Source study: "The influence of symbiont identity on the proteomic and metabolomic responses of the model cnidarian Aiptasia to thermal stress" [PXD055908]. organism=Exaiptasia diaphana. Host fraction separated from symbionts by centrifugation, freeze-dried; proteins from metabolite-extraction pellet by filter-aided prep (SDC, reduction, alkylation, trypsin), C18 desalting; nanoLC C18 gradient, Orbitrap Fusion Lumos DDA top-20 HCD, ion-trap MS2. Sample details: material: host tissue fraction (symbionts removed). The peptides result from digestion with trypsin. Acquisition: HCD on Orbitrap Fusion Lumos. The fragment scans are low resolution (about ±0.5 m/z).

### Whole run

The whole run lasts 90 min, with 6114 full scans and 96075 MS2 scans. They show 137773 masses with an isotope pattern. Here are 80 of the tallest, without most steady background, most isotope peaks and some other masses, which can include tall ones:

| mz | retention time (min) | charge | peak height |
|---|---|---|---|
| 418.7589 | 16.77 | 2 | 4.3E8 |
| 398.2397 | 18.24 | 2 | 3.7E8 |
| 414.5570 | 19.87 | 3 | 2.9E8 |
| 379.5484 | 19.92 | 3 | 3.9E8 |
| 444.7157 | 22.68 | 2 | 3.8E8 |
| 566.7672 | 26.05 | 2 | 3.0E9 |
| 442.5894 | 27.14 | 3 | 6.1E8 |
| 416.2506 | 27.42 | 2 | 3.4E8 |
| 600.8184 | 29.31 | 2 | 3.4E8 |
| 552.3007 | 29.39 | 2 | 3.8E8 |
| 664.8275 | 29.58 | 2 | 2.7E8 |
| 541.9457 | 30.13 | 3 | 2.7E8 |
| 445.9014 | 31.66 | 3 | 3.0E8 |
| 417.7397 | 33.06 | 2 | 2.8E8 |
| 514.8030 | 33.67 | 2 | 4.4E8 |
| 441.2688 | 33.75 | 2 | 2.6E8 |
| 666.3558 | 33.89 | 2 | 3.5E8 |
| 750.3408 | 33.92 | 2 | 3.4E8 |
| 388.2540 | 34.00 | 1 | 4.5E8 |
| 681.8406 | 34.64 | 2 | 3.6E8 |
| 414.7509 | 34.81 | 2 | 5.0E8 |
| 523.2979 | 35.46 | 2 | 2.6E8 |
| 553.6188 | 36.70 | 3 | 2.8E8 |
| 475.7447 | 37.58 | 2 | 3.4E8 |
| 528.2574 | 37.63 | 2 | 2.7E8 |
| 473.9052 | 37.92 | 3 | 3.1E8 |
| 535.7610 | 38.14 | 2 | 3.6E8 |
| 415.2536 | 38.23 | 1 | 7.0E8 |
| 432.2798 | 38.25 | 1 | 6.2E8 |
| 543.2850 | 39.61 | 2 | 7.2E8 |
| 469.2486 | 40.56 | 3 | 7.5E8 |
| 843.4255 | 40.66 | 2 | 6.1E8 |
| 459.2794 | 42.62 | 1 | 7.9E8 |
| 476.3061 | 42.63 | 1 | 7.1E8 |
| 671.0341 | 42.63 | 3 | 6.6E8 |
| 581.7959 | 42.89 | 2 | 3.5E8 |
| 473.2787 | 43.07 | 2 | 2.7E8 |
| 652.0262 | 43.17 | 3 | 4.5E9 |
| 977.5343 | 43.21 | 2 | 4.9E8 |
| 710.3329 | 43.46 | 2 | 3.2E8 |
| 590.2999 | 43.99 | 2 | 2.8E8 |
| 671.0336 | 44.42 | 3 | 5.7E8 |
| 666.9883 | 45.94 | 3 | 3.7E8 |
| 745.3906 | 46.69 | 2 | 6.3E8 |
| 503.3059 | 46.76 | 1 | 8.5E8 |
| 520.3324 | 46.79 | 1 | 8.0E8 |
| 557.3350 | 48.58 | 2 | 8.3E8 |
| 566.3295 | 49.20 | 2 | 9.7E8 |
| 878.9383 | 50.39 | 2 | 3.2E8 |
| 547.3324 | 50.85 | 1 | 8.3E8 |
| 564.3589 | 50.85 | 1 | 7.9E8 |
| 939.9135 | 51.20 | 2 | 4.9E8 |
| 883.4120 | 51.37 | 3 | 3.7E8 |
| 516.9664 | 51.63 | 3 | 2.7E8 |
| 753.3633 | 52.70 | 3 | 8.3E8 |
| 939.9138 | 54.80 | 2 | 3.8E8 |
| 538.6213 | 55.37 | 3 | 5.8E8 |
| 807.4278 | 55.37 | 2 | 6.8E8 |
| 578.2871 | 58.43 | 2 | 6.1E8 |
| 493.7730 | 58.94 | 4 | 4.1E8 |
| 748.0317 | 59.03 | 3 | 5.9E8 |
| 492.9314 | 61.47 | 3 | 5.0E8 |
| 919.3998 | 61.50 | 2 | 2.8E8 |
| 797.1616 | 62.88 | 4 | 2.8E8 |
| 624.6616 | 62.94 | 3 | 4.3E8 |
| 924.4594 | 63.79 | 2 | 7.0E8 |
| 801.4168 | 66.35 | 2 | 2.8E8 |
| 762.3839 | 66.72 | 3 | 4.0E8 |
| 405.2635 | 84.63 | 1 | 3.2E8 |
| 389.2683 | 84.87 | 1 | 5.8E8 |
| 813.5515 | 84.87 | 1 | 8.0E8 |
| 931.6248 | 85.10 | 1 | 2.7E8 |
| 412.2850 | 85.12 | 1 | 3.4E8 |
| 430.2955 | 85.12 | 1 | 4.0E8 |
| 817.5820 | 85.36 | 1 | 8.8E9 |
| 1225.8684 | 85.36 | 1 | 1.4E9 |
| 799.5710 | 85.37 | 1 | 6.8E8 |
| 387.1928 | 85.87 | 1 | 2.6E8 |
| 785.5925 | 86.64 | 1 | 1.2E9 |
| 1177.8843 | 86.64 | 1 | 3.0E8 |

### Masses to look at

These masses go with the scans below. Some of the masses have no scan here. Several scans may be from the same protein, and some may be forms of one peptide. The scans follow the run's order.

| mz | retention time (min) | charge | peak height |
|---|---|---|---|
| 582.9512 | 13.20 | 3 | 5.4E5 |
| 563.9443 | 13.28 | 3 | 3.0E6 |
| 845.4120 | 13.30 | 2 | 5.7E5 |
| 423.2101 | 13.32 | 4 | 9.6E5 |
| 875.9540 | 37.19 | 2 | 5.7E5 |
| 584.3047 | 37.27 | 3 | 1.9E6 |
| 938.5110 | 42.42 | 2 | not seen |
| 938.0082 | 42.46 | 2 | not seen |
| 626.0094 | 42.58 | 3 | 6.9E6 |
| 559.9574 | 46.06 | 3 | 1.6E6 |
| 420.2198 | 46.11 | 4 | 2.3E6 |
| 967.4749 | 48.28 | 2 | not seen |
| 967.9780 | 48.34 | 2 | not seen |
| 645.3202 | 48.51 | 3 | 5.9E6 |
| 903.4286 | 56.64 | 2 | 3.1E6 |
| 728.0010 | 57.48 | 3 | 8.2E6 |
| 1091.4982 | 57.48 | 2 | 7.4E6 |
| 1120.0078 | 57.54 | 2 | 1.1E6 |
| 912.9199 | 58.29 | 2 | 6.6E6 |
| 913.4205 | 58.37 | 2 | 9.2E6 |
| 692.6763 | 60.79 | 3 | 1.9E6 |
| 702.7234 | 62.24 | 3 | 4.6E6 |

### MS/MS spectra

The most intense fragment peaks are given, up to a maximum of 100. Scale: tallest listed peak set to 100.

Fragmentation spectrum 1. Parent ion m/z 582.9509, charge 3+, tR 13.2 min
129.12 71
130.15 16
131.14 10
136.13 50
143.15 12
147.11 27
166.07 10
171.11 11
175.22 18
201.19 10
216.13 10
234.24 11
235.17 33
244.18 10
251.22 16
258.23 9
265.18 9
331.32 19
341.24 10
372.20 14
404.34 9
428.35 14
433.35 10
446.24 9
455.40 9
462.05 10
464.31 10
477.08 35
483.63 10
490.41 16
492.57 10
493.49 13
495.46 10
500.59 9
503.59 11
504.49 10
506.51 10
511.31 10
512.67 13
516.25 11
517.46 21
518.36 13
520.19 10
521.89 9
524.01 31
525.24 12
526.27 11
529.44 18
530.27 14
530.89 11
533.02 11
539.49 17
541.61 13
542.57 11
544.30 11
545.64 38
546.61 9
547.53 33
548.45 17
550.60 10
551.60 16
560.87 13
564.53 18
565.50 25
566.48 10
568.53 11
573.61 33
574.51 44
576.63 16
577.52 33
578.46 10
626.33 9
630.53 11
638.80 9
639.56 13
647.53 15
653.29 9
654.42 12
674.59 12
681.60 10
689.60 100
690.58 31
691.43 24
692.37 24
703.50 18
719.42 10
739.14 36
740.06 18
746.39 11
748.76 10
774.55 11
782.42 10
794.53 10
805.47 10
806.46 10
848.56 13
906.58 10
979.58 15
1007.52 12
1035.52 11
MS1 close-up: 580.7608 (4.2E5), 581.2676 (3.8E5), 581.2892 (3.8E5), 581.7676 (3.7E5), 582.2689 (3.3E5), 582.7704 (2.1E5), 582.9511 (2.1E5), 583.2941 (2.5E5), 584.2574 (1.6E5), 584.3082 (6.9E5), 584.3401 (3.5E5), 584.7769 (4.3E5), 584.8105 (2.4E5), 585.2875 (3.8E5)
Assignments: none
Candidates, best first: unknown

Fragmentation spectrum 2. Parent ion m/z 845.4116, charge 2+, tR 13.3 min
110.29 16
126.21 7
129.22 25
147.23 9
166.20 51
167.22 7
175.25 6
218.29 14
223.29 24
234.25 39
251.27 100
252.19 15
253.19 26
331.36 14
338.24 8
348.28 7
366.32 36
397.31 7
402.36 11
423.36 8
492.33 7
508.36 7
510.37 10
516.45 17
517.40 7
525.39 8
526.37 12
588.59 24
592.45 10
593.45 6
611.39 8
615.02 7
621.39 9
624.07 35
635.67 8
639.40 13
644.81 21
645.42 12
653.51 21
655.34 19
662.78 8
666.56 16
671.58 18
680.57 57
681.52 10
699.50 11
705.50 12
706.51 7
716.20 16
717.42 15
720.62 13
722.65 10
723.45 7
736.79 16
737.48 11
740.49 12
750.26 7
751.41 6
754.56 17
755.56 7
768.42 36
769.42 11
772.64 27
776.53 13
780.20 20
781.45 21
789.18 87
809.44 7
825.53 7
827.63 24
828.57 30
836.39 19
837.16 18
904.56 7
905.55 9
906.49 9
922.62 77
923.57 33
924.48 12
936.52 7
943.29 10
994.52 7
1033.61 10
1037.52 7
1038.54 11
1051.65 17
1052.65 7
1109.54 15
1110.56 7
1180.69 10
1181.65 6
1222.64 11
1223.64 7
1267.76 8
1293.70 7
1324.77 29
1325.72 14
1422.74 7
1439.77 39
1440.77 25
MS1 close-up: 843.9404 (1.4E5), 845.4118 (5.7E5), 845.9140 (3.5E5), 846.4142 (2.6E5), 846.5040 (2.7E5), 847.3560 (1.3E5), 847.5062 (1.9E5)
Assignments: b2 (251.27) | y15(2+) (789.18) | y9 (922.62) | b13(2+) (680.57) | y14 (1439.77) | b3 (366.32) | b7 (768.42) | y9 iso1 (923.57) | y13 (1324.77) | b15(2+) (772.64) | y1-18 (129.22) | y14 iso1 (1440.77) | a2 (223.29) | y6 (653.51) | p-18(2+) (836.39) | y10 (1051.65) | y5 (516.45) | y7 (754.56) | imm(H) (110.29) | y13 iso1 (1325.72) | y2 (218.29) | y3 (331.36) | b6 (639.40) | y14(2+) (720.62) | y10(2+) (526.37) | a7 (740.49) | y7-17 (737.48) | y4 (402.36) | b7 iso1 (769.42) | y11 (1180.69) | y10-18 (1033.61) | b5 (510.37) | y9-17 (905.55) | y1 (147.23) | b6-18 (621.39) | b4 (423.36) | a6 (611.39) | y12 (1267.76) | a3 (338.24) | b5-18 (492.33) | y8 (825.53) | y14-17 (1422.74) | y9-18 (904.56) | b3-18 (348.28) | y7 iso1 (755.56) | b9 (936.52) | y10 iso1 (1052.65) | y5 iso1 (517.40) | b10 (1037.52) | y11 iso1 (1181.65)
Candidates, best first:
  IHDGSEEPATHNALAK (99%)

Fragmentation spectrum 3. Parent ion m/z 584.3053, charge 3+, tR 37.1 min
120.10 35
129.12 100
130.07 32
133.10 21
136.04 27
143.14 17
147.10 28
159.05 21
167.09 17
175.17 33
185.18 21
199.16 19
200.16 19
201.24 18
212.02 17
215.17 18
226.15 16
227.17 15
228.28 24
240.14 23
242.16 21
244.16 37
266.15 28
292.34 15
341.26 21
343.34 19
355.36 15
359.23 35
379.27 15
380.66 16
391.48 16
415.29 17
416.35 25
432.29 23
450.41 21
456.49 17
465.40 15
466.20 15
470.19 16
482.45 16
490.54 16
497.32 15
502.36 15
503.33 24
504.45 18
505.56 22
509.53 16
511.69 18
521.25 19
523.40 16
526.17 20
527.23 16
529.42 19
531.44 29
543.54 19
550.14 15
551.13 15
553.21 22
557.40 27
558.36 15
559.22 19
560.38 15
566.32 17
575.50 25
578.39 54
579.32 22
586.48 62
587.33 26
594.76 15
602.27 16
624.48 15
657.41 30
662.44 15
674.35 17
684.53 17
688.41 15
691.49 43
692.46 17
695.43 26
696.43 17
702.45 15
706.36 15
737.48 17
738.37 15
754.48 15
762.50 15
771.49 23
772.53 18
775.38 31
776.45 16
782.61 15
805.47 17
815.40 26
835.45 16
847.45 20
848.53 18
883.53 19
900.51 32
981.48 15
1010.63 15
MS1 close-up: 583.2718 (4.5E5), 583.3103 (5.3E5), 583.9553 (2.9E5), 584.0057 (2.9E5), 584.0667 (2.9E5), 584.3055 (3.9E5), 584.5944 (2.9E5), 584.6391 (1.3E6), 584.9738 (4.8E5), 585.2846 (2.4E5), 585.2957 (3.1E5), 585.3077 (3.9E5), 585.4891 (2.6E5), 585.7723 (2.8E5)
Assignments: b1 (129.12) | y5 (586.48) | b5 (578.39) | b6 (691.49) | y1 (175.17) | y8 (900.51) | y6 (657.41) | b2 (266.15) | y3 (416.35) | b4-18 (432.29) | y7 (771.49) | b5 iso1 (579.32) | y4 (529.42) | b6 iso1 (692.46) | b3 (379.27)
Candidates, best first:
  [+57.0215]-AHIAQLC[+57.0215]ENAGLLQR (85%)
  AH[+57.0215]IAQLC[+57.0215]ENAGLLQR (5%)

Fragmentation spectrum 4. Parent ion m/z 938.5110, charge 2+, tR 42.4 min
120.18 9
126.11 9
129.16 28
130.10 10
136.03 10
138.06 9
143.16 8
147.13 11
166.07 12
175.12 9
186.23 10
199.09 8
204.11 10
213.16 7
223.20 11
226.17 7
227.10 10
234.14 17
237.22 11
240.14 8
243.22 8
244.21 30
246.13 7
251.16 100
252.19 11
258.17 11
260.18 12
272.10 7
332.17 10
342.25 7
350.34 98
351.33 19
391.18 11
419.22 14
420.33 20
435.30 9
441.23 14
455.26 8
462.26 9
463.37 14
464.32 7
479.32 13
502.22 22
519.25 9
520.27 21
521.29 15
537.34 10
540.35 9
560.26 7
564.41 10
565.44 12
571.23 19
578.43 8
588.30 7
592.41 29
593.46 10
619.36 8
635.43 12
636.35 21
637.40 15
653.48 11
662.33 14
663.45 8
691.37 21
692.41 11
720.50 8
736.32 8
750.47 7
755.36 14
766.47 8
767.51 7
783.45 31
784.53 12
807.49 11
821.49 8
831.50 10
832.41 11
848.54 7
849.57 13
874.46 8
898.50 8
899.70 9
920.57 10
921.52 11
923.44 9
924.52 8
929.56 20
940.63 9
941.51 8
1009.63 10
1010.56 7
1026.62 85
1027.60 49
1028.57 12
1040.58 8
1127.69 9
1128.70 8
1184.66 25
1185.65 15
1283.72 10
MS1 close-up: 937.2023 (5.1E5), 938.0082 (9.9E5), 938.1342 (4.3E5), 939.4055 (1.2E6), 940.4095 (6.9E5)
Assignments: b2 (251.16) | b3 (350.34) | y10 (1026.62) | y10 iso1 (1027.60) | y2 (244.21) | b5 (592.41) | y1-18 (129.16) | y12 (1184.66) | b6 (691.37) | y9 (929.56) | b3 iso1 (351.33) | y12 iso1 (1185.65) | b4 (463.37) | b8 (849.57) | y3 (391.18) | b6 iso1 (692.41) | y1 (147.13) | a2 (223.20) | y8 (832.41) | a5 or y11(2+) (564.41) | b3-18 (332.17) | b8-18 (831.50) | b5 iso1 (593.46) | y13 (1283.72) | a4 (435.30) | imm(F) (120.18) | y4 (462.26) | y11 (1127.69) | a7 (720.50) | a8 (821.49) | y2-18 (226.17)
Candidates, best first:
  LHVIEVGTPPAGNQAFPK as its M+1 isotope (99%)

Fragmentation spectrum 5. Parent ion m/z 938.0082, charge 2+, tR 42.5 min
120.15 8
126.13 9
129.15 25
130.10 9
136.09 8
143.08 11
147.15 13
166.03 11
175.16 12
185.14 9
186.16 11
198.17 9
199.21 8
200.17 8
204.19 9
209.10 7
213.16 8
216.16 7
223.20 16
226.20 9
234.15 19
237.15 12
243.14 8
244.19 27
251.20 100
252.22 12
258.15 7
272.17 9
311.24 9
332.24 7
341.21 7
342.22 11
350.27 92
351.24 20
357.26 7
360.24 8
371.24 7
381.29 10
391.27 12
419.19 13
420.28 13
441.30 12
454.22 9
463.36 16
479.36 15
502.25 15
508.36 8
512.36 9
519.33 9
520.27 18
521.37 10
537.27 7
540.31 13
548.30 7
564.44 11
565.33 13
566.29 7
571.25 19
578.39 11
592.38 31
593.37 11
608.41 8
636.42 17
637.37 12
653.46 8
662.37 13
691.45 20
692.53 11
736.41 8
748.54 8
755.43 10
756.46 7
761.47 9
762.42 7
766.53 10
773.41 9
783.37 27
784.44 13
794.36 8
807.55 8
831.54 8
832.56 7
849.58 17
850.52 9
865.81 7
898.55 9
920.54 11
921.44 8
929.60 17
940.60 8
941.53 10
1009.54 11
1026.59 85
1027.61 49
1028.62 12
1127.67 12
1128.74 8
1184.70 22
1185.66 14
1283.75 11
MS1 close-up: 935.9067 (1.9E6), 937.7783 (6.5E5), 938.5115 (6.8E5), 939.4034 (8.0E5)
Assignments: b2 (251.20) | b3 (350.27) | y10 (1026.59) | y10 iso1 (1027.61) | b5 (592.38) | y2 (244.19) | y1-18 (129.15) | y12 (1184.70) | b6 (691.45) | b3 iso1 (351.24) | b8 (849.58) | b4 (463.36) | a2 (223.20) | y12 iso1 (1185.66) | y1 (147.15) | y3 (391.27) | y11 (1127.67) | a5 or y11(2+) (564.44) | y13 (1283.75) | b5 iso1 (593.37) | y10-17 (1009.54) | b6 iso1 (692.53) | b8 iso1 (850.52) | y7 (761.47) | y2-18 (226.20) | y11 iso1 (1128.74) | b8-18 (831.54) | b7 (748.54) | imm(F) (120.15) | b3-18 (332.24)
Candidates, best first:
  LHVIEVGTPPAGNQAFPK (98%)

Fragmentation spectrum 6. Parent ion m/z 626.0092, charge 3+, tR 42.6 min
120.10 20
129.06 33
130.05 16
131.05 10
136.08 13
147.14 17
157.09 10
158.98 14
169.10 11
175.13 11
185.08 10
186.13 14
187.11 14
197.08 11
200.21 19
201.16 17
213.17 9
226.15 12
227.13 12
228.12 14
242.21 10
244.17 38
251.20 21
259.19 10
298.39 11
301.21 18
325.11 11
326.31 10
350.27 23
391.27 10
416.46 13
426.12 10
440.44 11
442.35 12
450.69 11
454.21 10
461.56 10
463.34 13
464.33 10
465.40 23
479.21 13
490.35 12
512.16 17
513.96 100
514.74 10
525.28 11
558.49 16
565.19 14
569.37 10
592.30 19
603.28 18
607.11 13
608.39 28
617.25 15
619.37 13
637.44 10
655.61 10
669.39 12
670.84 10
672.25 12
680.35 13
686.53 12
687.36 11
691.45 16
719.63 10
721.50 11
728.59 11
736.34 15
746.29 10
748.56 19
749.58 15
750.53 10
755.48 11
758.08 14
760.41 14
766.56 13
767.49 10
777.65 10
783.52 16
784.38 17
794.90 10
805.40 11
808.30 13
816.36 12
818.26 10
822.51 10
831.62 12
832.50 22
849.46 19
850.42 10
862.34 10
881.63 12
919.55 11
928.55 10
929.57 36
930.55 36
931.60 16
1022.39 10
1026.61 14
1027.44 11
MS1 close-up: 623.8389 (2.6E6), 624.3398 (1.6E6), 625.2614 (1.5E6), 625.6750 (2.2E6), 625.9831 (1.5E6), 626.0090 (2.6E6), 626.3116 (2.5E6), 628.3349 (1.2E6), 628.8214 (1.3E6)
Assignments: y10(2+) (513.96) | y2 (244.17) | y9 (929.57) | y1-18 (129.06) | b3 (350.27) | y8 (832.50) | b2 (251.20) | imm(F) (120.10) | b7 (748.56) | b5 (592.30) | b8 (849.46) | y1 (147.14) | b6 (691.45) | y10 (1026.61) | b4 (463.34) | y17(2+) (881.63) | y10 iso1 (1027.44) | y3 (391.27) | b8 iso1 (850.42)
Candidates, best first:
  LHVIEVGTPPAGNQAFPK as its M+1 isotope (99%)

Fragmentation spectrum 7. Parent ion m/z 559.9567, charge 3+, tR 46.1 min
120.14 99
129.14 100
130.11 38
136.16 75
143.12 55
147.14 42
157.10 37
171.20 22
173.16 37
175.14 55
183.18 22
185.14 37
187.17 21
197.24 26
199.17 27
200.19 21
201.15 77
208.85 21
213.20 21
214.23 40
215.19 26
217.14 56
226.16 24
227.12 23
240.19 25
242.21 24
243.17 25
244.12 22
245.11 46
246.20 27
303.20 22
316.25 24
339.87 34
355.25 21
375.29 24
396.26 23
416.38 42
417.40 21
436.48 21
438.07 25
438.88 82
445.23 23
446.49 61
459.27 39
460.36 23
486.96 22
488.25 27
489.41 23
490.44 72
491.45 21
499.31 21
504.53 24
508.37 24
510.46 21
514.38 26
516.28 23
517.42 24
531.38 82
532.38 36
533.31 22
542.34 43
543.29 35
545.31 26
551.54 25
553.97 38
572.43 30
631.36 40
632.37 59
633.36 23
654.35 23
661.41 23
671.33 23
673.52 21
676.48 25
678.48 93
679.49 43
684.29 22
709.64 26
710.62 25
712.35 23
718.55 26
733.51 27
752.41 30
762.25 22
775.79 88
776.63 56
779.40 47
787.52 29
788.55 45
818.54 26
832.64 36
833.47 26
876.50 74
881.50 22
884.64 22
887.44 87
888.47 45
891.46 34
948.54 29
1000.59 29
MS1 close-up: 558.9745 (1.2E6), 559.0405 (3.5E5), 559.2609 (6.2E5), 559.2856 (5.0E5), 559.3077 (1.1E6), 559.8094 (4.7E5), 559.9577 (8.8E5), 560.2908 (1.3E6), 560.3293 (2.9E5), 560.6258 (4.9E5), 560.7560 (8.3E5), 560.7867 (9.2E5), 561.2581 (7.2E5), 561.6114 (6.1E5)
Assignments: b1 (129.14) | imm(F) (120.14) | y5 (678.48) | y12(2+) (775.79) | b7 (887.44) | y4 (531.38) | imm(Y) (136.16) | y1 (175.14) | b7 iso1 (888.47) | y5 iso1 (679.49) | y3 (416.38) | a2 (214.23) | p-18(3+) (553.97) | y4 iso1 (532.38) | y5(2+) (339.87) | b12(2+) (752.41) | b8 (1000.59) | y4-17 (514.38) | b2 (242.21) | y8(2+) (504.53) | b4 (508.37) | y6(2+) (396.26) | b5 (671.33) | y5-17 (661.41) | y10(2+) (654.35) | y2 (303.20) | y3(2+) (208.85)
Candidates, best first:
  [+57.0215]-ALEHYTDIFDIKR (85%)
  something unlisted (15%)

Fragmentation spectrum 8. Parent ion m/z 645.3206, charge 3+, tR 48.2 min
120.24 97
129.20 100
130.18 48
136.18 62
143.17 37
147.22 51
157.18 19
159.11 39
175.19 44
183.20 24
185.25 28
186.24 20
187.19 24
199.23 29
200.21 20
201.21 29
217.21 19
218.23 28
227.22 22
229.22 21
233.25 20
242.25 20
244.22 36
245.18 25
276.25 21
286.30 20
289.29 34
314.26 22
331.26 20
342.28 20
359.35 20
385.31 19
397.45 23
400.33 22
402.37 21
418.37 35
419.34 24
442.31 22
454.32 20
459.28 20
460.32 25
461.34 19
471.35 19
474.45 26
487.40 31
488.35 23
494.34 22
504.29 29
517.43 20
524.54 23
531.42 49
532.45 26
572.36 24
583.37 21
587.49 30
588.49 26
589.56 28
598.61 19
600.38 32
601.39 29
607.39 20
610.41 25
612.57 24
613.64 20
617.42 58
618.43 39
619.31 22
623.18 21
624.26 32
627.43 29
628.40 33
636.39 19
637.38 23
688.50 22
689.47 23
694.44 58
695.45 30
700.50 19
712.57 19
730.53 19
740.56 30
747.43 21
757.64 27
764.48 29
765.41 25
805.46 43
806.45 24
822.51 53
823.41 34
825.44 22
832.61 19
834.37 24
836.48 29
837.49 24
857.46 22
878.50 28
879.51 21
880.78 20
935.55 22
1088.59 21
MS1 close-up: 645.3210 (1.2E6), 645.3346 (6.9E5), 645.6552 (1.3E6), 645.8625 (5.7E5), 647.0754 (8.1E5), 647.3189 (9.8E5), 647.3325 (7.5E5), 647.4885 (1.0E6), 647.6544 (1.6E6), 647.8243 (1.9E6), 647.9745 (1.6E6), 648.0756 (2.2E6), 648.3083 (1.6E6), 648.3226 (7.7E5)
Assignments: y1-18 (129.20) | imm(F) (120.24) | imm(Y) (136.18) | b5 (617.42) | y6 (694.44) | y7 (822.51) | y1 (147.22) | y5 (531.42) | y4 (418.37) | y7 iso1 (823.41) | y3 (289.29) | b5-17 (600.38) | y6 iso1 (695.45) | y2-17 (201.21) | b4 (504.29) | b6 (764.48) | b7 (878.50) | y2 (218.23) | y4-18 (400.33) | b2 (276.25) | b6-17 (747.43)
Candidates, best first:
  KFNNLFNSM[+15.9949]QYLEAAK (99%)

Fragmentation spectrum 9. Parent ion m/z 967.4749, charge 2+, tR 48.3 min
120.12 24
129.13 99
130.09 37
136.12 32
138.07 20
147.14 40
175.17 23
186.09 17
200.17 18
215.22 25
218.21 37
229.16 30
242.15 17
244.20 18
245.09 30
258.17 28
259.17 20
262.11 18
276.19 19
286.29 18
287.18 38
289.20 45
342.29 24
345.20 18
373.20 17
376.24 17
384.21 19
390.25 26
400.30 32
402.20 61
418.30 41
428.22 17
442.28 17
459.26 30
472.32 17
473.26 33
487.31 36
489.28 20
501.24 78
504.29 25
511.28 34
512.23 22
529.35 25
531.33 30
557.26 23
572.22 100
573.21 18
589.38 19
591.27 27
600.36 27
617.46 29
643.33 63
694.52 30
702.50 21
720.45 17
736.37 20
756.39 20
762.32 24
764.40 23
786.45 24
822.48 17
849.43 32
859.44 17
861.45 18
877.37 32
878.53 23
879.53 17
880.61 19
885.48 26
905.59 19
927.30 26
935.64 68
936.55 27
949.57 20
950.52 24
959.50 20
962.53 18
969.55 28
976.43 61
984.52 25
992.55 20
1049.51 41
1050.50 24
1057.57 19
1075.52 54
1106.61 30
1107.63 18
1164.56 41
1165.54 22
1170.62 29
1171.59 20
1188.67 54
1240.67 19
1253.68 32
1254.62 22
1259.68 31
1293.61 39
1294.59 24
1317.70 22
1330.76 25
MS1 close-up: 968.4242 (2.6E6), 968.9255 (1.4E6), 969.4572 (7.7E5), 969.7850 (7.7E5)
The same neutral mass as scan 8, at another charge and at about the same time. Recurring here: scan 8's b6, y1, y2, y3, y4, y5, y6 and y7.
Assignments: y1-18 (129.13) | y3 (289.20) | y4 (418.30) | y1 (147.14) | y2 (218.21) | b4-17 (487.31) | imm(Y) (136.12) | y6 (694.52) | y5 (531.33) | b5 (617.46) | y10 (1170.62) | y8 (969.55) | b2-18 (258.17) | b5-17 (600.36) | b3 (390.25) | b4 (504.29) | imm(F) (120.12) | b6 (764.40) | y11 (1317.70) | y10 iso1 (1171.59) | a6 (736.37) | b10 (1240.67) | b2 (276.19) | a5 (589.38) | y2-18 (200.17) | b7-17 (861.45) | y7 (822.48) | b3-17 (373.20)
Candidates, best first:
  KFNNLFNSM[+15.9949]QYLEAAK (99%)

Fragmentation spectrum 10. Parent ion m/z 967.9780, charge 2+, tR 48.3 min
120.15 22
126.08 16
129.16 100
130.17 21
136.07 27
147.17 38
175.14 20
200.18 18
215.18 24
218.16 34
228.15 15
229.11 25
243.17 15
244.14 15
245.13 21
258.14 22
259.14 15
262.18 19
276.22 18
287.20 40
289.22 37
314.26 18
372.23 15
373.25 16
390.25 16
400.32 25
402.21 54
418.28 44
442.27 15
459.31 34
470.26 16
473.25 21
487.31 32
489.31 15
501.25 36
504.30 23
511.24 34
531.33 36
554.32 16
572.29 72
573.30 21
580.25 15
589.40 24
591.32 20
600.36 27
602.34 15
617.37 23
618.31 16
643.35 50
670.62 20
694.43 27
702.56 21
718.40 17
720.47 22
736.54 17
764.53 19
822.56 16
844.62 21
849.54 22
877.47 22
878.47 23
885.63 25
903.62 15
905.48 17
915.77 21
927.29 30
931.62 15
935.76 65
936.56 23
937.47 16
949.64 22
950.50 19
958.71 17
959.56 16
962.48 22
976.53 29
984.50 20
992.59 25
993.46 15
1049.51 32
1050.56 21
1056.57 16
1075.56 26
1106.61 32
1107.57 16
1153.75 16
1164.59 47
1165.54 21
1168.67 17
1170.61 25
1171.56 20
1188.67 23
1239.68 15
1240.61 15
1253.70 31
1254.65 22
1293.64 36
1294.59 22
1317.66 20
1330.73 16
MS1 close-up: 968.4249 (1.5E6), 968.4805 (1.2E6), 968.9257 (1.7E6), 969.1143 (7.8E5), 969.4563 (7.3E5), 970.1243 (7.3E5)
Assignments: y1-18 (129.16) | y4 (418.28) | y1 (147.17) | y3 (289.22) | y5 (531.33) | y2 (218.16) | b4-17 (487.31) | imm(Y) (136.07) | y6 (694.43) | b5-17 (600.36) | y10 (1170.61) | a5 (589.40) | b4 (504.30) | b5 (617.37) | b7 (878.47) | b2-18 (258.14) | imm(F) (120.15) | y11 (1317.66) | y10 iso1 (1171.56) | b6 (764.53) | y2-18 (200.18) | b2 (276.22) | p-18(2+) (958.71) | a6 (736.54) | b3-17 (373.25) | y9 (1056.57) | b3 (390.25) | y7 (822.56) | b3-18 (372.23) | b10 (1240.61) | y15(2+) (903.62)
Candidates, best first:
  KFNNLFNSM[+15.9949]QYLEAAK as its M+1 isotope (99%)

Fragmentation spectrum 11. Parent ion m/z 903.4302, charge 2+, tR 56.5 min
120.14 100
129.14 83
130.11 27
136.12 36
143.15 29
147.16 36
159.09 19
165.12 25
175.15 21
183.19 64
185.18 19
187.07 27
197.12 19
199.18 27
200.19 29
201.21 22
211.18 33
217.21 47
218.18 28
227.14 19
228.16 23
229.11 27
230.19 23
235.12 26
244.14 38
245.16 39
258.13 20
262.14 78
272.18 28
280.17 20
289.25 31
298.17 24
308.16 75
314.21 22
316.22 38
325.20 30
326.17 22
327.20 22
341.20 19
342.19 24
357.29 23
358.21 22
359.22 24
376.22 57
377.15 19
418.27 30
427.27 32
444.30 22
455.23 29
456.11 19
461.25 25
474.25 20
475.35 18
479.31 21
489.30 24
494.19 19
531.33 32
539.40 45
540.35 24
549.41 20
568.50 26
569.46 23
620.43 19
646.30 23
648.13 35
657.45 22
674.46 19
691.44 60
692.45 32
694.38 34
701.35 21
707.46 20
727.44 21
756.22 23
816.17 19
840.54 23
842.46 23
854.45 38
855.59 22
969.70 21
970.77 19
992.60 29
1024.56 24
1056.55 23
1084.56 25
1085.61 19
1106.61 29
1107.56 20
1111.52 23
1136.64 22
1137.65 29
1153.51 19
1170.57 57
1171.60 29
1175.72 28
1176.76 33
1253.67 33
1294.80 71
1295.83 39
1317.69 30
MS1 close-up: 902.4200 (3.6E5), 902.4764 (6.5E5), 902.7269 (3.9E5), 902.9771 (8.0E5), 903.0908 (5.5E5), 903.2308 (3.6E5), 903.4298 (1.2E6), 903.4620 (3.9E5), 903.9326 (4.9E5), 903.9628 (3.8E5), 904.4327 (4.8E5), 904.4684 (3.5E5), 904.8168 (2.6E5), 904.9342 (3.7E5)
Compared with scan 9, this peptide measures about 128.09 Da lighter. Recurring here: scan 9's y1, y2, y3, y4, y5, y6, y10 and y11. Moved by the same mass: that scan's b3 to 262.14 (b2 here), b4 to 376.22 (b3 here), b5 to 489.30 (b4 here).
Assignments: y1-18 (129.14) | b2 (262.14) | b3 (376.22) | y10 (1170.57) | b2-17 (245.16) | b2-18 (244.14) | imm(Y) (136.12) | y1 (147.16) | y6 (694.38) | y5 (531.33) | y3 (289.25) | y11 (1317.69) | y4 (418.27) | y10 iso1 (1171.60) | y2-18 (200.19) | y3-17 (272.18) | y2 (218.18) | a4 (461.25) | b3-17 (359.22) | b4 (489.30) | y9 (1056.55) | y10-17 (1153.51) | b3 iso1 (377.15)
Candidates, best first:
  FNNLFNSM[+15.9949]QYLEAAK (99%)

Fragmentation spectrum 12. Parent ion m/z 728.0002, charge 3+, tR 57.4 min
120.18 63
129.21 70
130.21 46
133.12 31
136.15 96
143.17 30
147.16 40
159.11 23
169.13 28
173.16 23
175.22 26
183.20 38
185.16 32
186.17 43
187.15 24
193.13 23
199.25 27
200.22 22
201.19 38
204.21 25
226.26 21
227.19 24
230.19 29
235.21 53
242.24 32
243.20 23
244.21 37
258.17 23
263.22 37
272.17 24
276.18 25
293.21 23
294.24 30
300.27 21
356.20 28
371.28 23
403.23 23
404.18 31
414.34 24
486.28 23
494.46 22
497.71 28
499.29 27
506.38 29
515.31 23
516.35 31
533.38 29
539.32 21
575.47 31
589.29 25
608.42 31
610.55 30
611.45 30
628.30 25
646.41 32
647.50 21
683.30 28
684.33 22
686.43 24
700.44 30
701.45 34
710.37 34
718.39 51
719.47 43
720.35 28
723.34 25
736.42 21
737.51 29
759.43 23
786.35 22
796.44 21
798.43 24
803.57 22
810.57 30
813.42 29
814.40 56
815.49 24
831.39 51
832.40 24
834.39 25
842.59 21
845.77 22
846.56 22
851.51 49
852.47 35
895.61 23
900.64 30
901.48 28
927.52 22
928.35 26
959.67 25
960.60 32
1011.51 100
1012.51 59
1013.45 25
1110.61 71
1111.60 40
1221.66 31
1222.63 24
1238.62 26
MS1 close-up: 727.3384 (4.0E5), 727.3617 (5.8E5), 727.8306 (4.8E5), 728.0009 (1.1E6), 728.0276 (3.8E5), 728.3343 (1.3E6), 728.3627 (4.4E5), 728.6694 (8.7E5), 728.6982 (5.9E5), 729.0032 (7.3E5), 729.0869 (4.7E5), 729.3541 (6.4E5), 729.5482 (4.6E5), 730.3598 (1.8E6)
Assignments: y8 (1011.51) | y9 (1110.61) | y1-18 (129.21) | imm(F) (120.18) | y8 iso1 (1012.51) | b7-17 (814.40) | b6 (718.39) | b7 (831.39) | y7 (851.51) | b2 (186.17) | y9 iso1 (1111.60) | y1 (147.16) | y5 (608.42) | y2 (294.24) | b7-18 (813.42) | y6 (737.51) | y8(2+) (506.38) | b2-17 (169.13) | y10 (1238.62) | b5 (589.29) | b12(2+) (723.34) | y3(2+) (204.21) | b7-17 iso1 (815.49) | b7 iso1 (832.40) | y4 (494.46)
Candidates, best first:
  GQC[+57.0215]DQELIQVC[+57.0215]NENSLFK (99%)

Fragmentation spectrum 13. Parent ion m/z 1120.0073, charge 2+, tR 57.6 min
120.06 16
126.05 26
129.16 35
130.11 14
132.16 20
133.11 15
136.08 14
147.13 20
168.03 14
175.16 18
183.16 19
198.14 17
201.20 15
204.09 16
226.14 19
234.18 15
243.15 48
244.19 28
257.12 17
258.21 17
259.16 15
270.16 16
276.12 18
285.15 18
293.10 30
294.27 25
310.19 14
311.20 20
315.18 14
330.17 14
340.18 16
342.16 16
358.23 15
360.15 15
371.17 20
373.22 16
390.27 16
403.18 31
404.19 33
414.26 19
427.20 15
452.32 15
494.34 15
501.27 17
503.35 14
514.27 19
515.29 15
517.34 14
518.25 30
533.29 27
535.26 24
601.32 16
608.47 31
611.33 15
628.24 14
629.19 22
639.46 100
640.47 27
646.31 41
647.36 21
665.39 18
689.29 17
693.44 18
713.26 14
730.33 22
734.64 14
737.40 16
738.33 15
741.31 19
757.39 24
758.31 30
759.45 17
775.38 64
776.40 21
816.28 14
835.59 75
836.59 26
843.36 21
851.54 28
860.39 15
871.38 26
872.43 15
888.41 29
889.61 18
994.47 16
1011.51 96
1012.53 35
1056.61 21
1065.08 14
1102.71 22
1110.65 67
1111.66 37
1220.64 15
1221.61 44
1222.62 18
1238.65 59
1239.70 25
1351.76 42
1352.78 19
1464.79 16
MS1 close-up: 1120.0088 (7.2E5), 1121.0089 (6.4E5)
Against scan 12, this peptide measures about 57.02 Da heavier. Shared peaks include that scan's y2, y4, y5, y6, y7, y8, y9 and y10. Shifted by that mass: scan 12's b2 to 243.15, b5 to 646.31, b6 to 775.38, b7 to 888.41.
Assignments: y8 (1011.51) | y9 (1110.65) | b6 (775.38) | y10 (1238.65) | b2 (243.15) | y10-17 (1221.61) | y11 (1351.76) | b5 (646.31) | y8 iso1 (1012.53) | y1-18 (129.16) | b3 (403.18) | y5 (608.47) | b6-17 (758.31) | b4 (518.25) | b7 (888.41) | y7 (851.54) | b7-17 (871.38) | y2 (294.27) | y10 iso1 (1239.70) | b6-18 (757.39) | b5-17 (629.19) | b6 iso1 (776.40) | b5 iso1 (647.36) | y1 (147.13) | y11 iso1 (1352.78) | b2-17 (226.14) | y10-17 iso1 (1222.62) | b6-17 iso1 (759.45) | b4-17 (501.27) | y6 (737.40) | y12 (1464.79) | y8-17 (994.47) | y3-17 (390.27) | imm(F) (120.06) | y10-18 (1220.64) | a7 (860.39) | y4 (494.34) | b7-17 iso1 (872.43) | b5-18 (628.24)
Candidates, best first:
  [+57.0215]-GQC[+57.0215]DQELIQVC[+57.0215]NENSLFK (65%)
  something unlisted (35%)

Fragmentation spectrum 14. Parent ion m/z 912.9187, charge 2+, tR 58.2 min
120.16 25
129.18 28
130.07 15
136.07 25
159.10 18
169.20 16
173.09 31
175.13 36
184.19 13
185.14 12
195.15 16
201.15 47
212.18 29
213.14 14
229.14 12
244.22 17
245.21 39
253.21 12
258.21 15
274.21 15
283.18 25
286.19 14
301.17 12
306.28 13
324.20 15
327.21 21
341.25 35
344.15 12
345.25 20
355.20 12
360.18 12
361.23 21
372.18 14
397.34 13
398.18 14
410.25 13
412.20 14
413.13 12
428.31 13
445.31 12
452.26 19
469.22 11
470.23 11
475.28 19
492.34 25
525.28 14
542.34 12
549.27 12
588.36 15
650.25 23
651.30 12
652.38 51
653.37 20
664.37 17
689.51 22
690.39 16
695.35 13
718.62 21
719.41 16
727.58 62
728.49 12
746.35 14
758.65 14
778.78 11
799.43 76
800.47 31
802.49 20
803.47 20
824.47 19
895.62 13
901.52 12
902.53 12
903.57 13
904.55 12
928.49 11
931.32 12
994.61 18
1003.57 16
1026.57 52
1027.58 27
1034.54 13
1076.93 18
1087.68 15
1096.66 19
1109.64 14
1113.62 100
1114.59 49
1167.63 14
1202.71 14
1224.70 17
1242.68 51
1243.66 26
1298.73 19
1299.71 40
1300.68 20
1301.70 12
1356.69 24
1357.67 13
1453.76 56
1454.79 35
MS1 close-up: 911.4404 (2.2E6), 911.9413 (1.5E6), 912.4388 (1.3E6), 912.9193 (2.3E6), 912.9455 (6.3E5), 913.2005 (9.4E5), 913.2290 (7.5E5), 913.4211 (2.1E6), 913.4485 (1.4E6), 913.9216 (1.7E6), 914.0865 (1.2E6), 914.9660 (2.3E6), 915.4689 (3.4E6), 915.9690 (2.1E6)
Assignments: y9 (1113.62) | y6 (799.43) | y12(2+) (727.58) | y12 (1453.76) | y8 (1026.57) | y10 (1242.68) | y5 (652.38) | y9 iso1 (1114.59) | b2 (201.15) | y1 (175.13) | y12 iso1 (1454.79) | a2 (173.09) | y6 iso1 (800.47) | y8 iso1 (1027.58) | y10 iso1 (1243.66) | y4 (492.34) | imm(F) (120.16) | y11 (1356.69) | y5 iso1 (653.37) | y3 (345.25) | y4-17 (475.28) | b5-17 (452.26) | y2 (274.21) | b3 (258.21) | b4 (372.18) | b7-17 (695.35) | y11 iso1 (1357.67) | a4 (344.15) | b4-17 (355.20) | b5 (469.22)
Candidates, best first:
  AEGNPNESNLFC[+57.0215]FAVR (99%)

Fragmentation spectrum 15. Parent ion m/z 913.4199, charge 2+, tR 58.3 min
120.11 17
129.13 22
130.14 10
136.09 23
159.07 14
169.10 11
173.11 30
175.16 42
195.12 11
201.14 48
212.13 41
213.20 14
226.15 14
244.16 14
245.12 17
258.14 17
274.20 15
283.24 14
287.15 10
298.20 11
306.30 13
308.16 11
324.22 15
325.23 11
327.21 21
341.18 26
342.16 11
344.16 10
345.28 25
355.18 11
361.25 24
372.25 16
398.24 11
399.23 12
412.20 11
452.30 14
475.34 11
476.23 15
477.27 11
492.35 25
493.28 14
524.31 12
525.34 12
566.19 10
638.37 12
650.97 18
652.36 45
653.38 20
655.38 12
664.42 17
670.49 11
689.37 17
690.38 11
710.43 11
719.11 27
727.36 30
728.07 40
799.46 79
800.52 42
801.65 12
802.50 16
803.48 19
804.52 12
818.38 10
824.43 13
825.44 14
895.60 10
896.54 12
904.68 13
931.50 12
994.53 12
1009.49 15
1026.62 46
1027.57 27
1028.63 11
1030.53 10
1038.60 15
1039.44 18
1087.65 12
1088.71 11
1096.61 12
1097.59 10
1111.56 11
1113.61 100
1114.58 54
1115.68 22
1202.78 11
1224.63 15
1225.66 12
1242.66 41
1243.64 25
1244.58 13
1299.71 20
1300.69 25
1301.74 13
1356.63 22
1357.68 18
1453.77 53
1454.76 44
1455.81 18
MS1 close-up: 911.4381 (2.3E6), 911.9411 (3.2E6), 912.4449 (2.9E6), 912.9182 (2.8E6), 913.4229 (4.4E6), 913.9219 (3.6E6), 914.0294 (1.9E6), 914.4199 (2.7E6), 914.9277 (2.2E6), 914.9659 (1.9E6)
Assignments: y9 (1113.61) | y6 (799.46) | y9 iso1 (1114.58) | y12 (1453.77) | b2 (201.14) | y8 (1026.62) | y5 (652.36) | y12 iso1 (1454.76) | y1 (175.16) | y6 iso1 (800.52) | y10 (1242.66) | y12(2+) (727.36) | a2 (173.11) | y8 iso1 (1027.57) | y4 (492.35) | y10 iso1 (1243.64) | y3 (345.28) | y11 (1356.63) | y5 iso1 (653.38) | y11 iso1 (1357.68) | imm(F) (120.11) | b3 (258.14) | b4 (372.25) | b10-17 (1009.49) | y10-18 (1224.63) | y2 (274.20) | b5-17 (452.30) | y9-17 (1096.61) | y4-17 (475.34) | b4-17 (355.18) | a4 (344.16) | b6-17 (566.19) | y9-17 iso1 (1097.59)
Candidates, best first:
  AEGNPNESNLFC[+57.0215]FAVR as its M+1 isotope (99%)

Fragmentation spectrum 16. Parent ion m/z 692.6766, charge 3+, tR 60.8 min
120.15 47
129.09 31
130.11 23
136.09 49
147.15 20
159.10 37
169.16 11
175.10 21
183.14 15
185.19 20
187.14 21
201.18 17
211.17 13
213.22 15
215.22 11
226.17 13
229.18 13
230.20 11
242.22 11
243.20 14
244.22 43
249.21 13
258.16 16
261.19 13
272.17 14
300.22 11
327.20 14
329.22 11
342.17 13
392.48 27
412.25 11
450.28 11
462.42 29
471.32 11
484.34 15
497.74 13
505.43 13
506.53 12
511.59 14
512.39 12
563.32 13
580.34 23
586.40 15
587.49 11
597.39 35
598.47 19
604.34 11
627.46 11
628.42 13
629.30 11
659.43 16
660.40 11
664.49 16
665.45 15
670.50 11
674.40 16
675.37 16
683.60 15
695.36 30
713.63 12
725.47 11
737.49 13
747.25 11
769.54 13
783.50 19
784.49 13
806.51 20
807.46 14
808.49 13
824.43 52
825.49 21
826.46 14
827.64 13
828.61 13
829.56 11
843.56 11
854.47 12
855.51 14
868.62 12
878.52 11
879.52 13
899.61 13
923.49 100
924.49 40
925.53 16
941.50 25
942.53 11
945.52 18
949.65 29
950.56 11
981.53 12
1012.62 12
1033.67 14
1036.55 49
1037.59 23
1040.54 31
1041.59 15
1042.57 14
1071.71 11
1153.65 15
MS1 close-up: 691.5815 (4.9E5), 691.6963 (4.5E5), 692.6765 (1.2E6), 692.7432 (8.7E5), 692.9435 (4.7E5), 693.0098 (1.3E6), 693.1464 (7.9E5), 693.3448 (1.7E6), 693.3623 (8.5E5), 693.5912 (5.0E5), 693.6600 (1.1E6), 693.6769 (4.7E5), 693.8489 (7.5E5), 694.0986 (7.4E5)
Assignments: y7 (923.49) | y6 (824.43) | y8 (1036.55) | imm(Y) (136.09) | a2 (244.22) | y7 iso1 (924.49) | imm(W) (159.10) | b5 (597.39) | b9 (1040.54) | a1 (129.09) | y5 (695.36) | y7(2+) or b8-18(2+) (462.42) | b6(2+) (392.48) | b8 (941.50) | y8 iso1 (1037.59) | y4 (580.34) | y1 (175.10) | y6 iso1 (825.49) | b3(2+) (185.19) | b6 (783.50) | b4 (484.34) | b9 iso1 (1041.59) | b10 (1153.65) | b2 (272.17) | y4-17 (563.32) | b7 or y14(2+) (854.47) | b8(2+) (471.32) | b8 iso1 (942.53)
Candidates, best first:
  RDPDLWASVLVEDNQYR (99%)

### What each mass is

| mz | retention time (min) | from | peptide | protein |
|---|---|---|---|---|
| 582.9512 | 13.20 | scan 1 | unknown | - |
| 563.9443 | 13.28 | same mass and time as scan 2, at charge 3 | IHDGSEEPATHNALAK | Clathrin heavy chain (A0A913Y4L1) |
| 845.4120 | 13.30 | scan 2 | IHDGSEEPATHNALAK | Clathrin heavy chain (A0A913Y4L1) |
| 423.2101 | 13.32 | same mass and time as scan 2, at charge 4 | IHDGSEEPATHNALAK | Clathrin heavy chain (A0A913Y4L1) |
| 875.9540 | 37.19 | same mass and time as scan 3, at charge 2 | [+57.0215]-AHIAQLC[+57.0215]ENAGLLQR (site uncertain) | Clathrin heavy chain (A0A913Y4L1) |
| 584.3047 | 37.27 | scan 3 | [+57.0215]-AHIAQLC[+57.0215]ENAGLLQR (site uncertain) | Clathrin heavy chain (A0A913Y4L1) |
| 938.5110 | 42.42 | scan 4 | LHVIEVGTPPAGNQAFPK as its M+1 isotope | Clathrin heavy chain (A0A913Y4L1) |
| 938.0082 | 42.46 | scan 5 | LHVIEVGTPPAGNQAFPK | Clathrin heavy chain (A0A913Y4L1) |
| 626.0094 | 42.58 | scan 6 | LHVIEVGTPPAGNQAFPK as its M+1 isotope | Clathrin heavy chain (A0A913Y4L1) |
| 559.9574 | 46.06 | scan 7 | [+57.0215]-ALEHYTDIFDIKR | Clathrin heavy chain (A0A913Y4L1) |
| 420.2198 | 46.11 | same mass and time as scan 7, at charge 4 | [+57.0215]-ALEHYTDIFDIKR | Clathrin heavy chain (A0A913Y4L1) |
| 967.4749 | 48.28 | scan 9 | KFNNLFNSM[+15.9949]QYLEAAK | Clathrin heavy chain (A0A913Y4L1) |
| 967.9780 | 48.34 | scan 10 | KFNNLFNSM[+15.9949]QYLEAAK as its M+1 isotope | Clathrin heavy chain (A0A913Y4L1) |
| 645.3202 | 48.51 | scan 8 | KFNNLFNSM[+15.9949]QYLEAAK | Clathrin heavy chain (A0A913Y4L1) |
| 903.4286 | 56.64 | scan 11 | FNNLFNSM[+15.9949]QYLEAAK | Clathrin heavy chain (A0A913Y4L1) |
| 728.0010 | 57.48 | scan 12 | GQC[+57.0215]DQELIQVC[+57.0215]NENSLFK | Clathrin heavy chain (A0A913Y4L1) |
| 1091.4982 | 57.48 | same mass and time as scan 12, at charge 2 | GQC[+57.0215]DQELIQVC[+57.0215]NENSLFK | Clathrin heavy chain (A0A913Y4L1) |
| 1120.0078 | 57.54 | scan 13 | [+57.0215]-GQC[+57.0215]DQELIQVC[+57.0215]NENSLFK (uncertain) | Clathrin heavy chain (A0A913Y4L1), if the peptide is right |
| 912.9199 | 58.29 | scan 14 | AEGNPNESNLFC[+57.0215]FAVR | Clathrin heavy chain (A0A913Y4L1) |
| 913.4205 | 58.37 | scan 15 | AEGNPNESNLFC[+57.0215]FAVR as its M+1 isotope | Clathrin heavy chain (A0A913Y4L1) |
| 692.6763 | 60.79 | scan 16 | RDPDLWASVLVEDNQYR | Clathrin heavy chain (A0A913Y4L1) |
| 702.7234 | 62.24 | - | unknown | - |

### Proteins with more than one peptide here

- Scans 2, 3, 4, 5, 6, 7, 8, 9, 10, 11, 12, 14, 15 and 16: 9 peptides of Clathrin heavy chain (A0A913Y4L1). These scans cover residues 206-221, 228-245, 367-382, 612-639, 867-882, 925-942 and 952-968 of its 1674 residues. Scan 13 may belong here too.